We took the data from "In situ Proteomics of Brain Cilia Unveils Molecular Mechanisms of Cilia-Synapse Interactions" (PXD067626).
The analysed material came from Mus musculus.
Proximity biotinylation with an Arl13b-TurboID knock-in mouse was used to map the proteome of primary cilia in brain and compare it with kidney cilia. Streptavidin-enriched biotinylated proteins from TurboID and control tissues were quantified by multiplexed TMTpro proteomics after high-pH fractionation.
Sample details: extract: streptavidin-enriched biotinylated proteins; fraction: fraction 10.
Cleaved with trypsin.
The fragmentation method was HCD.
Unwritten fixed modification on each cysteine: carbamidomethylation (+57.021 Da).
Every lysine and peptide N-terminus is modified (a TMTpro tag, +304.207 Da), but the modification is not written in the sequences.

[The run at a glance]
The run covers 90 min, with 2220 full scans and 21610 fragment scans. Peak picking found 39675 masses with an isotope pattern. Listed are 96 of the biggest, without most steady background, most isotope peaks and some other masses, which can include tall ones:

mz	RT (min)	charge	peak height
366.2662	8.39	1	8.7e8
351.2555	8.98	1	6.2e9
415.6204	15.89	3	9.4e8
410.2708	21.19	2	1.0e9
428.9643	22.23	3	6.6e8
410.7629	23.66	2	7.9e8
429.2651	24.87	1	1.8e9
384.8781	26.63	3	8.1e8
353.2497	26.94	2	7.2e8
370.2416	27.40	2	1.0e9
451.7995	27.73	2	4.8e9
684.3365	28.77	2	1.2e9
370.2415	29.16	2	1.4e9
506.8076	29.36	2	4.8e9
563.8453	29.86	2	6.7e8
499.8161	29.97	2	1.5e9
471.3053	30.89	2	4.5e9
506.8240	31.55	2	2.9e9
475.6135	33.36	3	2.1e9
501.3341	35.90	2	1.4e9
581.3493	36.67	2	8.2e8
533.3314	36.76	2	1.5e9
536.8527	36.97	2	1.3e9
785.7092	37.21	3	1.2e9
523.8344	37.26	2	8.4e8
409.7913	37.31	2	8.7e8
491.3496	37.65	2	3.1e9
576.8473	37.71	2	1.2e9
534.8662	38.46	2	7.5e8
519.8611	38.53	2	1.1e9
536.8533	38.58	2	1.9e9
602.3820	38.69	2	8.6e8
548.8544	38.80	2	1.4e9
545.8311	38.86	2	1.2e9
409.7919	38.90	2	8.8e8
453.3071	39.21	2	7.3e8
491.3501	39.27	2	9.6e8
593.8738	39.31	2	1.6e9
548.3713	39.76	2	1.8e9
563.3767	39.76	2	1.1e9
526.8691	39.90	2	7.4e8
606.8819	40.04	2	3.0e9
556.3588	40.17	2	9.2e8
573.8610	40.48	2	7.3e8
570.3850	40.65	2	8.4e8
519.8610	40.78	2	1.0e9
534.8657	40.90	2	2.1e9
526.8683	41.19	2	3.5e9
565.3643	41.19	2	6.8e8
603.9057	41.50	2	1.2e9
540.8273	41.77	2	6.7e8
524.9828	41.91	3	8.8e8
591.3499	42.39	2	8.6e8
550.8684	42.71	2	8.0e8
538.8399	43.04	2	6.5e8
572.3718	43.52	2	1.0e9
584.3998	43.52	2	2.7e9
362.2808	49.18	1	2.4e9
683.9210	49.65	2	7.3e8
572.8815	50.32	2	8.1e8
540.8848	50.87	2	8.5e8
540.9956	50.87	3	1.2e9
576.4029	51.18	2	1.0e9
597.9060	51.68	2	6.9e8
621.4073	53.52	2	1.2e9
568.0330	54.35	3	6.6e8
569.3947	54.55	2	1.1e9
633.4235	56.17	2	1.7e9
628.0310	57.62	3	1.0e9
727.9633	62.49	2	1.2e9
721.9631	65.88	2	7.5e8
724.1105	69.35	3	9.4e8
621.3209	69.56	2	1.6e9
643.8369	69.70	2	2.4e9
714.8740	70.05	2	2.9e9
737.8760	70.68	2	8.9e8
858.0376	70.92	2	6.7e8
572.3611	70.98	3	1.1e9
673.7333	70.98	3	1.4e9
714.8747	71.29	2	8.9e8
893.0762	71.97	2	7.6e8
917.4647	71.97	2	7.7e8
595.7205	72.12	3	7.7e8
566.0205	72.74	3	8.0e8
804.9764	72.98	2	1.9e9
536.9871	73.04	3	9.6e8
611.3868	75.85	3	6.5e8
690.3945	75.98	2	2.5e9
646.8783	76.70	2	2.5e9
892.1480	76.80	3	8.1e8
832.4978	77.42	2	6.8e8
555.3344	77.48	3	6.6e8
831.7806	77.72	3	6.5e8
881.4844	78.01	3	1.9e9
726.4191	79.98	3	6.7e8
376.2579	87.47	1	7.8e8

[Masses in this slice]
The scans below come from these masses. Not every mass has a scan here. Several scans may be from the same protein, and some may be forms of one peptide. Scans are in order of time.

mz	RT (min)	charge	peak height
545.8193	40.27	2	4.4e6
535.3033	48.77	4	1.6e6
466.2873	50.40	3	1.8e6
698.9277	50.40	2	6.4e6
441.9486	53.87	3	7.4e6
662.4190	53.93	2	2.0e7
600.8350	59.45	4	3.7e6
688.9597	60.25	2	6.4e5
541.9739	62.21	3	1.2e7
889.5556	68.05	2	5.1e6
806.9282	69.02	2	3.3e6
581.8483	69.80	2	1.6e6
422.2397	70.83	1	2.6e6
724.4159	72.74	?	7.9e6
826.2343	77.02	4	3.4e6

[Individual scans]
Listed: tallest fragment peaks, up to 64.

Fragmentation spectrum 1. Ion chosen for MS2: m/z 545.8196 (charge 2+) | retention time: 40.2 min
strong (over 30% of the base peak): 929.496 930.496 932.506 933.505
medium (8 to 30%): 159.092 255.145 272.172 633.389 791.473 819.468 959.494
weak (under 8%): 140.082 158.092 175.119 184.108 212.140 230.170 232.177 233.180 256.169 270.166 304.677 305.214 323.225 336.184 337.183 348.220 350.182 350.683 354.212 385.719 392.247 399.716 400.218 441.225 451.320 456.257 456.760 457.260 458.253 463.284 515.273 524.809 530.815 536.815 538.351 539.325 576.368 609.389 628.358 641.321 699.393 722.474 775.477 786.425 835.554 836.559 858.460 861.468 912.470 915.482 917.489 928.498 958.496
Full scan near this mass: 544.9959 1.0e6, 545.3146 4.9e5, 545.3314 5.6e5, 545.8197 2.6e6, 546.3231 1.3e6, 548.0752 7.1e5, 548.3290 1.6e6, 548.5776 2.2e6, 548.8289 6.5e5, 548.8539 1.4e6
Rank 1: SALGWPR
Confidence: 0.99
Alternative assignments: none close
Source protein: Valine--tRNA ligase, mitochondrial (Vars2, Q3U2A8)
Ion assignments: [(158.09, "y1-NH3"), (159.09, "W immonium"), (175.12, "y1"), (255.15, "y2-NH3"), (272.17, "y2"), (305.21, "cleaved tag"), (392.25, "b1"), (441.23, "y3-NH3"), (458.25, "y3"), (463.28, "b2"), (515.27, "y4"), (536.82, "p-H2O²⁺"), (576.37, "b3"), (628.36, "y5"), (633.39, "b4"), (699.39, "y6"), (791.47, "a5"), (819.47, "b5")]

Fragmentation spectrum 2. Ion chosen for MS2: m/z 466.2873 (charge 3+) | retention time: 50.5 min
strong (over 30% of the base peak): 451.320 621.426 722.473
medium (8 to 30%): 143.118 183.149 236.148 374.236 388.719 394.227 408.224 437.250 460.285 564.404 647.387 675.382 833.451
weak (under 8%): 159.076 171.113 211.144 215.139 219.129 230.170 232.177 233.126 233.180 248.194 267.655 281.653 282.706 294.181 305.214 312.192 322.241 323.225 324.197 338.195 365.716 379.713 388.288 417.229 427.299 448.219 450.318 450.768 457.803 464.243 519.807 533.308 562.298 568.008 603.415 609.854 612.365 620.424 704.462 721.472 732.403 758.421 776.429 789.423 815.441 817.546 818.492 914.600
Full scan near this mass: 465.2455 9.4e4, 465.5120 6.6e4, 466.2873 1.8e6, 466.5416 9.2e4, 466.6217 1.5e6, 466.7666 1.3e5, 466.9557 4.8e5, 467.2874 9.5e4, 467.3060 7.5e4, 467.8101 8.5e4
Rank 1: CPLTGLK
Confidence: 0.99
Alternative assignments: none close
Source protein: Trafficking protein particle complex 8 (Trappc8, A0A286YCX6)
Ion assignments: [(143.12, "int(GL-CO)"), (159.08, "int(TG)"), (171.11, "int(GL)"), (183.15, "int(PL-CO)"), (211.14, "int(PL)"), (215.14, "int(LT)"), (282.71, "y2²⁺"), (294.18, "int(PLT-H2O)"), (305.21, "cleaved tag"), (312.19, "int(PLT)"), (437.25, "a1"), (451.32, "y1"), (457.80, "y6-H2O²⁺"), (460.29, "p-H2O³⁺"), (562.30, "b2"), (564.40, "y2"), (603.42, "y3-H2O"), (621.43, "y3"), (647.39, "a3"), (675.38, "b3"), (704.46, "y4-H2O"), (722.47, "y4"), (758.42, "b4-H2O"), (776.43, "b4"), (815.44, "b5-H2O"), (817.55, "y5-H2O"), (833.45, "b5"), (914.60, "y6-H2O")]

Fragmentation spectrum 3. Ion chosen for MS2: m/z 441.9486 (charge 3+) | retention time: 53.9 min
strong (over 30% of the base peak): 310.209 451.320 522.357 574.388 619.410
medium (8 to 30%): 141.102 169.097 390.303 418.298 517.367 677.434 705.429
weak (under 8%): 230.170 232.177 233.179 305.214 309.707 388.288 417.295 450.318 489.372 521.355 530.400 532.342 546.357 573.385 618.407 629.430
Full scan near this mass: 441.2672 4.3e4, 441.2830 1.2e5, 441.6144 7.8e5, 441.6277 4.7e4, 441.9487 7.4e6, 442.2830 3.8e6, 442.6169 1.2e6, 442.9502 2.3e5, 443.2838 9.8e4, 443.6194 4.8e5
Rank 1: LVGMPAK
Confidence: 0.99
Alternative assignments: none close
Source protein: Stress-70 protein, mitochondrial (Hspa9, P38647)
Ion assignments: [(141.10, "int(PA-CO)"), (169.10, "int(PA)"), (305.21, "cleaved tag"), (310.21, "y3²⁺"), (390.30, "a1"), (418.30, "b1"), (451.32, "y1"), (489.37, "a2"), (517.37, "b2"), (522.36, "y2"), (574.39, "b3"), (619.41, "y3"), (677.43, "a4"), (705.43, "b4")]

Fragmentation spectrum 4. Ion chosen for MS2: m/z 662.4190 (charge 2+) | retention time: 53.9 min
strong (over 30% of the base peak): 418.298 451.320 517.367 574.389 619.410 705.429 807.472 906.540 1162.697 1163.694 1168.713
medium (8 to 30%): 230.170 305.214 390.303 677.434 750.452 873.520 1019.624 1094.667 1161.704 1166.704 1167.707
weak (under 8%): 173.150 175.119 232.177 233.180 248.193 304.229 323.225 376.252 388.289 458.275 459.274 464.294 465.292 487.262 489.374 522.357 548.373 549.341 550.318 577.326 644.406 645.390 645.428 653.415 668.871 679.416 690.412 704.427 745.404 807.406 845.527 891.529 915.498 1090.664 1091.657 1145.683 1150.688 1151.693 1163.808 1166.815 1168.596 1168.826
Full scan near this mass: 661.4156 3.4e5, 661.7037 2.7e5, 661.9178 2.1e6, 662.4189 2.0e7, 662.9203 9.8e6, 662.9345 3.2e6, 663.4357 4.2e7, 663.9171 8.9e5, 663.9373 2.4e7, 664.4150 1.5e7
The same neutral mass as scan 3, in a different charge state and at about the same time. Recurring here: that scan's b1, b2, b3, b4, y1, y2 and y3.
Rank 1: LVGMPAK
Confidence: 0.99
Alternative assignments: none close
Source protein: Stress-70 protein, mitochondrial (Hspa9, P38647)
Ion assignments: [(305.21, "cleaved tag"), (390.30, "a1"), (418.30, "b1"), (451.32, "y1"), (489.37, "a2"), (517.37, "b2"), (522.36, "y2"), (574.39, "b3"), (619.41, "y3"), (653.42, "p-H2O²⁺"), (677.43, "a4"), (705.43, "b4"), (750.45, "y4"), (807.47, "y5"), (845.53, "a6"), (873.52, "b6"), (906.54, "y6")]

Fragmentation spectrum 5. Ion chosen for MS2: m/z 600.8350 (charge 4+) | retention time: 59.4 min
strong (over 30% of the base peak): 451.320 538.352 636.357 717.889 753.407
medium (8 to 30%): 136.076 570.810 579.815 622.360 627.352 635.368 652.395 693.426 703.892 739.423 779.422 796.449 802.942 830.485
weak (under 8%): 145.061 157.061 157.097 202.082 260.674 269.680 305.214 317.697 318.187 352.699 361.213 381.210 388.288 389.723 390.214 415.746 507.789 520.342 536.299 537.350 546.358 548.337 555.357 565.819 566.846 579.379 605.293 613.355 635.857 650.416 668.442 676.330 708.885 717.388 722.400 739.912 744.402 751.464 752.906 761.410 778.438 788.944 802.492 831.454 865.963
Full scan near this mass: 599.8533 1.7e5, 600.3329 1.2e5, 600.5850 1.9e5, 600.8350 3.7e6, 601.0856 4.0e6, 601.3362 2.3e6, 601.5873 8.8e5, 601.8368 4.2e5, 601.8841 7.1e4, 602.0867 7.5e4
Rank 1: AVAFHPSGSLYAVGSNSK
Confidence: 0.99
Alternative assignments: none close
Source protein: WD repeat-containing protein 47 (Wdr47, Q8CGF6)
Ion assignments: [(136.08, "Y immonium"), (145.06, "int(SG)"), (157.10, "int(VG)"), (202.08, "int(SN)"), (260.67, "y2-H2O²⁺"), (269.68, "y2²⁺"), (305.21, "cleaved tag"), (317.70, "y3-H2O²⁺"), (318.19, "y3-NH3²⁺"), (361.21, "y4-H2O²⁺"), (389.72, "y5-H2O²⁺"), (390.21, "y5-NH3²⁺"), (415.75, "b5²⁺"), (451.32, "y1"), (507.79, "b7²⁺"), (520.34, "y2-H2O"), (536.30, "b8²⁺"), (538.35, "y2"), (546.36, "b3"), (570.81, "b9-H2O²⁺"), (579.82, "b9²⁺"), (605.29, "int(PSGSLY)"), (627.35, "b10-H2O²⁺"), (635.37, "y3-NH3"), (636.36, "b10²⁺"), (652.40, "y3"), (693.43, "b4"), (708.89, "b11-H2O²⁺"), (717.89, "b11²⁺"), (722.40, "y4-NH3"), (739.42, "y4"), (744.40, "b12-H2O²⁺"), (753.41, "b12²⁺"), (778.44, "y5-H2O"), (779.42, "y5-NH3"), (796.45, "y5"), (802.49, "a5"), (802.94, "b13²⁺"), (830.49, "b5"), (831.45, "b14²⁺"), (865.96, "b15-H2O²⁺")]

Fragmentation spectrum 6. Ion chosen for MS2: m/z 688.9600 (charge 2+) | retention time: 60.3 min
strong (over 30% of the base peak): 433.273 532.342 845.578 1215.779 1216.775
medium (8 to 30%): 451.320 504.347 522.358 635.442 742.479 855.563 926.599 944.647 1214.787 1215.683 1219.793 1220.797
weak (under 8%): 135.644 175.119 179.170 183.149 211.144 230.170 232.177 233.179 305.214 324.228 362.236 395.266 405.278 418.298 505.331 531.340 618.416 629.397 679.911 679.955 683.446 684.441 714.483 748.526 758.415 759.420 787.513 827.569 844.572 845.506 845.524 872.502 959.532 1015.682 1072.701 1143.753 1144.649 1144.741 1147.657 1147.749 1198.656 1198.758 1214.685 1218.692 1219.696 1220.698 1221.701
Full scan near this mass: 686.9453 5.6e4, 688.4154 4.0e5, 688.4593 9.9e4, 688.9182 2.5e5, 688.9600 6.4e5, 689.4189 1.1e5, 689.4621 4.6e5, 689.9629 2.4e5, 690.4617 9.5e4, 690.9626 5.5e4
Rank 1: GAVPILAK
Confidence: 0.99
Alternative assignments: none close
Source protein: A-kinase anchor protein 12 (Akap12, Q9WTQ5)
Ion assignments: [(183.15, "int(PI-CO)"), (211.14, "int(PI)"), (305.21, "cleaved tag"), (324.23, "int(PIL)"), (362.24, "b1"), (395.27, "int(PILA)"), (405.28, "a2"), (433.27, "b2"), (451.32, "y1"), (504.35, "a3"), (505.33, "y2-NH3"), (522.36, "y2"), (532.34, "b3"), (618.42, "y3-NH3"), (629.40, "b4"), (635.44, "y3"), (679.96, "p-H2O²⁺"), (714.48, "a5"), (742.48, "b5"), (748.53, "y4"), (827.57, "a6"), (845.58, "y5"), (855.56, "b6"), (926.60, "b7"), (944.65, "y6"), (1015.68, "y7")]

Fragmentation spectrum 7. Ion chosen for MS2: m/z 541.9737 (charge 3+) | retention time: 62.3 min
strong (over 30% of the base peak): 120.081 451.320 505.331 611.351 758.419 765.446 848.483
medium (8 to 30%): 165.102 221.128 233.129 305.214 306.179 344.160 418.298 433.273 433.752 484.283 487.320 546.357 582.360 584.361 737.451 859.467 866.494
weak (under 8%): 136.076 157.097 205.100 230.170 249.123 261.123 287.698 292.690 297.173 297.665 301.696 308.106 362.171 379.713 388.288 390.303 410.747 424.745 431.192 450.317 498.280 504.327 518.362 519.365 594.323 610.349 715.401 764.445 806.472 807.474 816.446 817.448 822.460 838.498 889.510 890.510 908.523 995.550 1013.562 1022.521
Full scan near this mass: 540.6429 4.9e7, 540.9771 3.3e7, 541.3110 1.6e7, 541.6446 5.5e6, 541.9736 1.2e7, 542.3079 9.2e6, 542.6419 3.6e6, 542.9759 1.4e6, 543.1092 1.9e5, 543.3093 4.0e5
Rank 1: ISPYTFCK
Confidence: 0.99
Alternative assignments: none close
Source protein: Guanylate cyclase soluble subunit beta-1 (Gucy1b1, O54865)
Ion assignments: [(120.08, "F immonium"), (136.08, "Y immonium"), (221.13, "int(TF-CO)"), (233.13, "int(PY-CO)"), (249.12, "int(TF)"), (261.12, "int(PY)"), (297.67, "y2-NH3²⁺"), (305.21, "cleaved tag"), (306.18, "y2²⁺"), (308.11, "int(FC)"), (344.16, "int(PYT-H2O)"), (362.17, "int(PYT)"), (379.71, "y3²⁺"), (390.30, "a1"), (418.30, "b1"), (451.32, "y1"), (487.32, "b2-H2O"), (505.33, "b2"), (594.32, "y2-NH3"), (611.35, "y2"), (737.45, "a4"), (758.42, "y3"), (765.45, "b4"), (838.50, "a5"), (848.48, "b5-H2O"), (859.47, "y4"), (866.49, "b5"), (995.55, "b6-H2O"), (1013.56, "b6"), (1022.52, "y5")]

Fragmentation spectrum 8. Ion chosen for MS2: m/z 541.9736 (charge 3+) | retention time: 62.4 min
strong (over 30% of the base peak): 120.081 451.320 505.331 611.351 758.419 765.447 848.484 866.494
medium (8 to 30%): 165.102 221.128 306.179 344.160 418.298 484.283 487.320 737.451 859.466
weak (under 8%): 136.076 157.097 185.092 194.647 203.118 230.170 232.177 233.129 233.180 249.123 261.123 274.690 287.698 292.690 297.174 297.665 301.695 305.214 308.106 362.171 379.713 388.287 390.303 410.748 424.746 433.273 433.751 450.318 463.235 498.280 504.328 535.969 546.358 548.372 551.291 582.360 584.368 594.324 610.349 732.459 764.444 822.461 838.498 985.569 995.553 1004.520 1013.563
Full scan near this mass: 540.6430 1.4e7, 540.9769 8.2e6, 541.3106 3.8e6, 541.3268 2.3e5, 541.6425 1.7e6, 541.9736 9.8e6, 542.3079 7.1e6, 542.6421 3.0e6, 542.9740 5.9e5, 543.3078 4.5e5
The same precursor as scan 7 and at about the same time. Shared peaks include that scan's b5, b6, y1, y2, y2²⁺, y3, y3²⁺ and y4.
Rank 1: ISPYTFCK
Confidence: 0.99
Alternative assignments: none close
Source protein: Guanylate cyclase soluble subunit beta-1 (Gucy1b1, O54865)
Ion assignments: [(120.08, "F immonium"), (136.08, "Y immonium"), (157.10, "int(SP-CO)"), (185.09, "int(SP)"), (221.13, "int(TF-CO)"), (233.13, "int(PY-CO)"), (249.12, "int(TF)"), (261.12, "int(PY)"), (297.67, "y2-NH3²⁺"), (305.21, "cleaved tag"), (306.18, "y2²⁺"), (308.11, "int(FC)"), (344.16, "int(PYT-H2O)"), (362.17, "int(PYT)"), (379.71, "y3²⁺"), (390.30, "a1"), (418.30, "b1"), (451.32, "y1"), (487.32, "b2-H2O"), (505.33, "b2"), (535.97, "p-H2O³⁺"), (551.29, "y6-H2O²⁺"), (584.37, "b3-H2O"), (594.32, "y2-NH3"), (611.35, "y2"), (737.45, "a4"), (758.42, "y3"), (765.45, "b4"), (838.50, "a5"), (848.48, "b5-H2O"), (859.47, "y4"), (866.49, "b5"), (985.57, "a6"), (995.55, "b6-H2O"), (1004.52, "y5-H2O"), (1013.56, "b6")]

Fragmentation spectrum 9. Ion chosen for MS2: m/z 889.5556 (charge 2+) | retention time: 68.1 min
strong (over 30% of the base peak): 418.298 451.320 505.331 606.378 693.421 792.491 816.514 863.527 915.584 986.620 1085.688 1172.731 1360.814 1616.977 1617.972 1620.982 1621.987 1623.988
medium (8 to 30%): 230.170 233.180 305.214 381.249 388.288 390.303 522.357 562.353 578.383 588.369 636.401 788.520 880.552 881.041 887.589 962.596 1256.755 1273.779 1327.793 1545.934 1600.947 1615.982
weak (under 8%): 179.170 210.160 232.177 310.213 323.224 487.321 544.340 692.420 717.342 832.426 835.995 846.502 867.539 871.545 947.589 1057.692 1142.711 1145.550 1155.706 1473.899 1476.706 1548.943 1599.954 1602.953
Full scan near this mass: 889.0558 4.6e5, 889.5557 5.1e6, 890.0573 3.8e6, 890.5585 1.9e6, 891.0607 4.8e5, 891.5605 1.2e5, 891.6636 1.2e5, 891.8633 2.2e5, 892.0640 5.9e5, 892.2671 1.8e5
Rank 1: LSTPLVAVGNAK
Confidence: 0.99
Alternative assignments: none close
Source protein: CLIP-associating protein 2 (Clasp2, Q8BRT1)
Ion assignments: [(305.21, "cleaved tag"), (310.21, "int(PLV)"), (381.25, "int(PLVA)"), (390.30, "a1"), (418.30, "b1"), (451.32, "y1"), (487.32, "b2-H2O"), (505.33, "b2"), (522.36, "y2"), (578.38, "a3"), (588.37, "b3-H2O"), (606.38, "b3"), (636.40, "y3"), (693.42, "y4"), (788.52, "a5"), (792.49, "y5"), (816.51, "b5"), (846.50, "y6-NH3"), (863.53, "y6"), (880.55, "p-H2O²⁺"), (881.04, "p-NH3²⁺"), (887.59, "a6"), (915.58, "b6"), (962.60, "y7"), (986.62, "b7"), (1057.69, "a8"), (1085.69, "b8"), (1142.71, "b9"), (1155.71, "y9-NH3"), (1172.73, "y9"), (1256.76, "b10"), (1273.78, "y10"), (1327.79, "b11"), (1360.81, "y11")]

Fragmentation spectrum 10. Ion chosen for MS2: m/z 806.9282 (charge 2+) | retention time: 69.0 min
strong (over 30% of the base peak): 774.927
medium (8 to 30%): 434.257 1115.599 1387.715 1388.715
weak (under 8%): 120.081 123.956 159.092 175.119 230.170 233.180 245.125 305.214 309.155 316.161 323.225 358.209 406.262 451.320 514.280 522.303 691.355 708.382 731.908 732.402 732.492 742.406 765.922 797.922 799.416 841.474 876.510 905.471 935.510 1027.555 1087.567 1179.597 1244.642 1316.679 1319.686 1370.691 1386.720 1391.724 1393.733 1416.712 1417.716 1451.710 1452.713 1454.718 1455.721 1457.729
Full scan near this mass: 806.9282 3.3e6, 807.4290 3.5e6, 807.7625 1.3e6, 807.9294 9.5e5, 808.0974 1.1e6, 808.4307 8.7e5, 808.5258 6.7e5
Rank 1: EPM(ox)QVWFLSR
Confidence: 0.99
Alternative assignments: none close
Source protein: Guanylate cyclase soluble subunit beta-1 (Gucy1b1, O54865)
Ion assignments: [(120.08, "F immonium"), (159.09, "W immonium"), (175.12, "y1"), (245.13, "y2-NH3"), (305.21, "cleaved tag"), (358.21, "y3-NH3"), (406.26, "a1"), (434.26, "b1"), (522.30, "y4"), (691.36, "y5-NH3"), (708.38, "y5"), (742.41, "b4-CH4SO"), (774.93, "p-CH4SO²⁺"), (797.92, "p-H2O²⁺"), (841.47, "b5-CH4SO"), (905.47, "b5"), (935.51, "y7"), (1027.56, "b6-CH4SO"), (1115.60, "y9-CH4SO"), (1179.60, "y9")]

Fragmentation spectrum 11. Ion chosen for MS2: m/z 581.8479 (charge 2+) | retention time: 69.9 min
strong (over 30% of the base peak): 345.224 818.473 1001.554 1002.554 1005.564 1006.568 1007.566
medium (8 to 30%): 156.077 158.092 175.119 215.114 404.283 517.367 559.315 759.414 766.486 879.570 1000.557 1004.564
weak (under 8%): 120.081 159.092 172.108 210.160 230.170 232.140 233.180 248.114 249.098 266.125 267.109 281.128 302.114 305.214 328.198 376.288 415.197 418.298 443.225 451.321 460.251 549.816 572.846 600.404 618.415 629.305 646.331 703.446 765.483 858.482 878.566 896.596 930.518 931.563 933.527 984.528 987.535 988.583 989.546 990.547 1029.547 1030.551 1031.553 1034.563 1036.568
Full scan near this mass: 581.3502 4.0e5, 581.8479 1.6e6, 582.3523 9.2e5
Rank 1: VLWDLGR
Confidence: 0.99
Alternative assignments: none close
Source protein: Kelch repeat and BTB domain-containing protein 2 (Kbtbd2, G3X9X1)
Ion assignments: [(158.09, "y1-NH3"), (159.09, "W immonium"), (175.12, "y1"), (215.11, "y2-NH3"), (232.14, "y2"), (302.11, "int(WD)"), (305.21, "cleaved tag"), (328.20, "y3-NH3"), (345.22, "y3"), (376.29, "a1"), (404.28, "b1"), (415.20, "int(LWD)"), (443.23, "y4-NH3"), (460.25, "y4"), (517.37, "b2"), (572.85, "p-H2O²⁺"), (629.31, "y5-NH3"), (646.33, "y5"), (703.45, "b3"), (759.41, "y6"), (818.47, "b4"), (931.56, "b5"), (988.58, "b6")]

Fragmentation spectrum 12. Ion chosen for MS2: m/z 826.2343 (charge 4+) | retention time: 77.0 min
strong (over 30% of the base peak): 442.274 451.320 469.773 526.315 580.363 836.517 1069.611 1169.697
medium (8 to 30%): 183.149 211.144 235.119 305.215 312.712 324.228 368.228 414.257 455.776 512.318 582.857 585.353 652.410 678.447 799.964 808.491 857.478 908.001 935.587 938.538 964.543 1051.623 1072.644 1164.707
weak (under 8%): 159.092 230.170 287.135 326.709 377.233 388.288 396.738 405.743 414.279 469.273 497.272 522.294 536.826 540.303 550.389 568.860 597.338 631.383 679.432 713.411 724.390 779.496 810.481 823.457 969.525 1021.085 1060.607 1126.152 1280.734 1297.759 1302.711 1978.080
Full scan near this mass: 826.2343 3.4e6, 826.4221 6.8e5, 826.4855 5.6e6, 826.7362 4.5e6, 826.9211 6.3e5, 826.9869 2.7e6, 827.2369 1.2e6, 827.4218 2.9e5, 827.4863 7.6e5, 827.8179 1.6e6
Rank 1: HPLTGQLLPLITDTTVQPHVGTGAVK
Confidence: 0.99
Alternative assignments: none close
Source protein: Valine--tRNA ligase, mitochondrial (Vars2, Q3U2A8)
Ion assignments: [(183.15, "int(PL-CO)"), (211.14, "int(PL)"), (235.12, "int(PH)"), (287.14, "int(TGQ)"), (305.22, "cleaved tag"), (324.23, "int(LLP)"), (326.71, "b3²⁺"), (368.23, "b4-H2O²⁺"), (377.23, "b4²⁺"), (396.74, "b5-H2O²⁺"), (405.74, "b5²⁺"), (414.28, "a1"), (442.27, "b1"), (451.32, "y1"), (469.77, "b6²⁺"), (497.27, "int(PLTGQ)"), (526.32, "b7²⁺"), (536.83, "y8²⁺"), (540.30, "int(PLITD)"), (550.39, "y2"), (582.86, "b8²⁺"), (585.35, "y9²⁺"), (631.38, "b9²⁺"), (652.41, "b3"), (678.45, "y4"), (713.41, "y18³⁺"), (779.50, "y5"), (799.96, "y13²⁺"), (810.48, "b5"), (836.52, "y6"), (857.48, "y14²⁺"), (908.00, "y15²⁺"), (935.59, "y7"), (938.54, "b6"), (964.54, "y16²⁺"), (1021.09, "y17²⁺"), (1051.62, "b7"), (1060.61, "y18-H2O²⁺"), (1069.61, "y18²⁺"), (1072.64, "y8"), (1126.15, "y19²⁺"), (1164.71, "b8"), (1169.70, "y9"), (1280.73, "y10-NH3"), (1297.76, "y10")]

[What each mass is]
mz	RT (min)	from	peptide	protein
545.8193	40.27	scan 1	SALGWPR	Vars2
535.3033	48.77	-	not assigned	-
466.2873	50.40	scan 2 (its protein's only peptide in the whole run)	CPLTGLK	Trappc8 (rests on one peptide)
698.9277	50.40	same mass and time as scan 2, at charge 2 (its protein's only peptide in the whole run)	CPLTGLK	Trappc8 (rests on one peptide)
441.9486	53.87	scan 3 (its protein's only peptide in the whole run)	LVGMPAK	Hspa9 (rests on one peptide)
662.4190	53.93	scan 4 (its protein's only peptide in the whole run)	LVGMPAK	Hspa9 (rests on one peptide)
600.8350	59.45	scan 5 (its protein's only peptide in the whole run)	AVAFHPSGSLYAVGSNSK	Wdr47 (rests on one peptide)
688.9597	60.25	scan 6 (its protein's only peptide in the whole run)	GAVPILAK	Akap12 (rests on one peptide)
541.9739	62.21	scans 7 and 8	ISPYTFCK	Gucy1b1
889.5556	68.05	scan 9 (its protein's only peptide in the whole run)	LSTPLVAVGNAK	Clasp2 (rests on one peptide)
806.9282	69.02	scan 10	EPM(ox)QVWFLSR	Gucy1b1
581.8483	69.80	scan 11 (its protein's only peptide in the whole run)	VLWDLGR	Kbtbd2 (rests on one peptide)
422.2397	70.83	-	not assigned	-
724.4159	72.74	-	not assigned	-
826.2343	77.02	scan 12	HPLTGQLLPLITDTTVQPHVGTGAVK	Vars2

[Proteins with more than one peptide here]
- Scans 1 and 12: 2 peptides of Valine--tRNA ligase, mitochondrial (Vars2, Q3U2A8). These scans cover residues 367-392 and 596-602 of its 1060 residues.
- Scans 7, 8 and 10: 2 peptides of Guanylate cyclase soluble subunit beta-1 (Gucy1b1, O54865). These scans cover residues 208-215 and 597-606 of its 620 residues.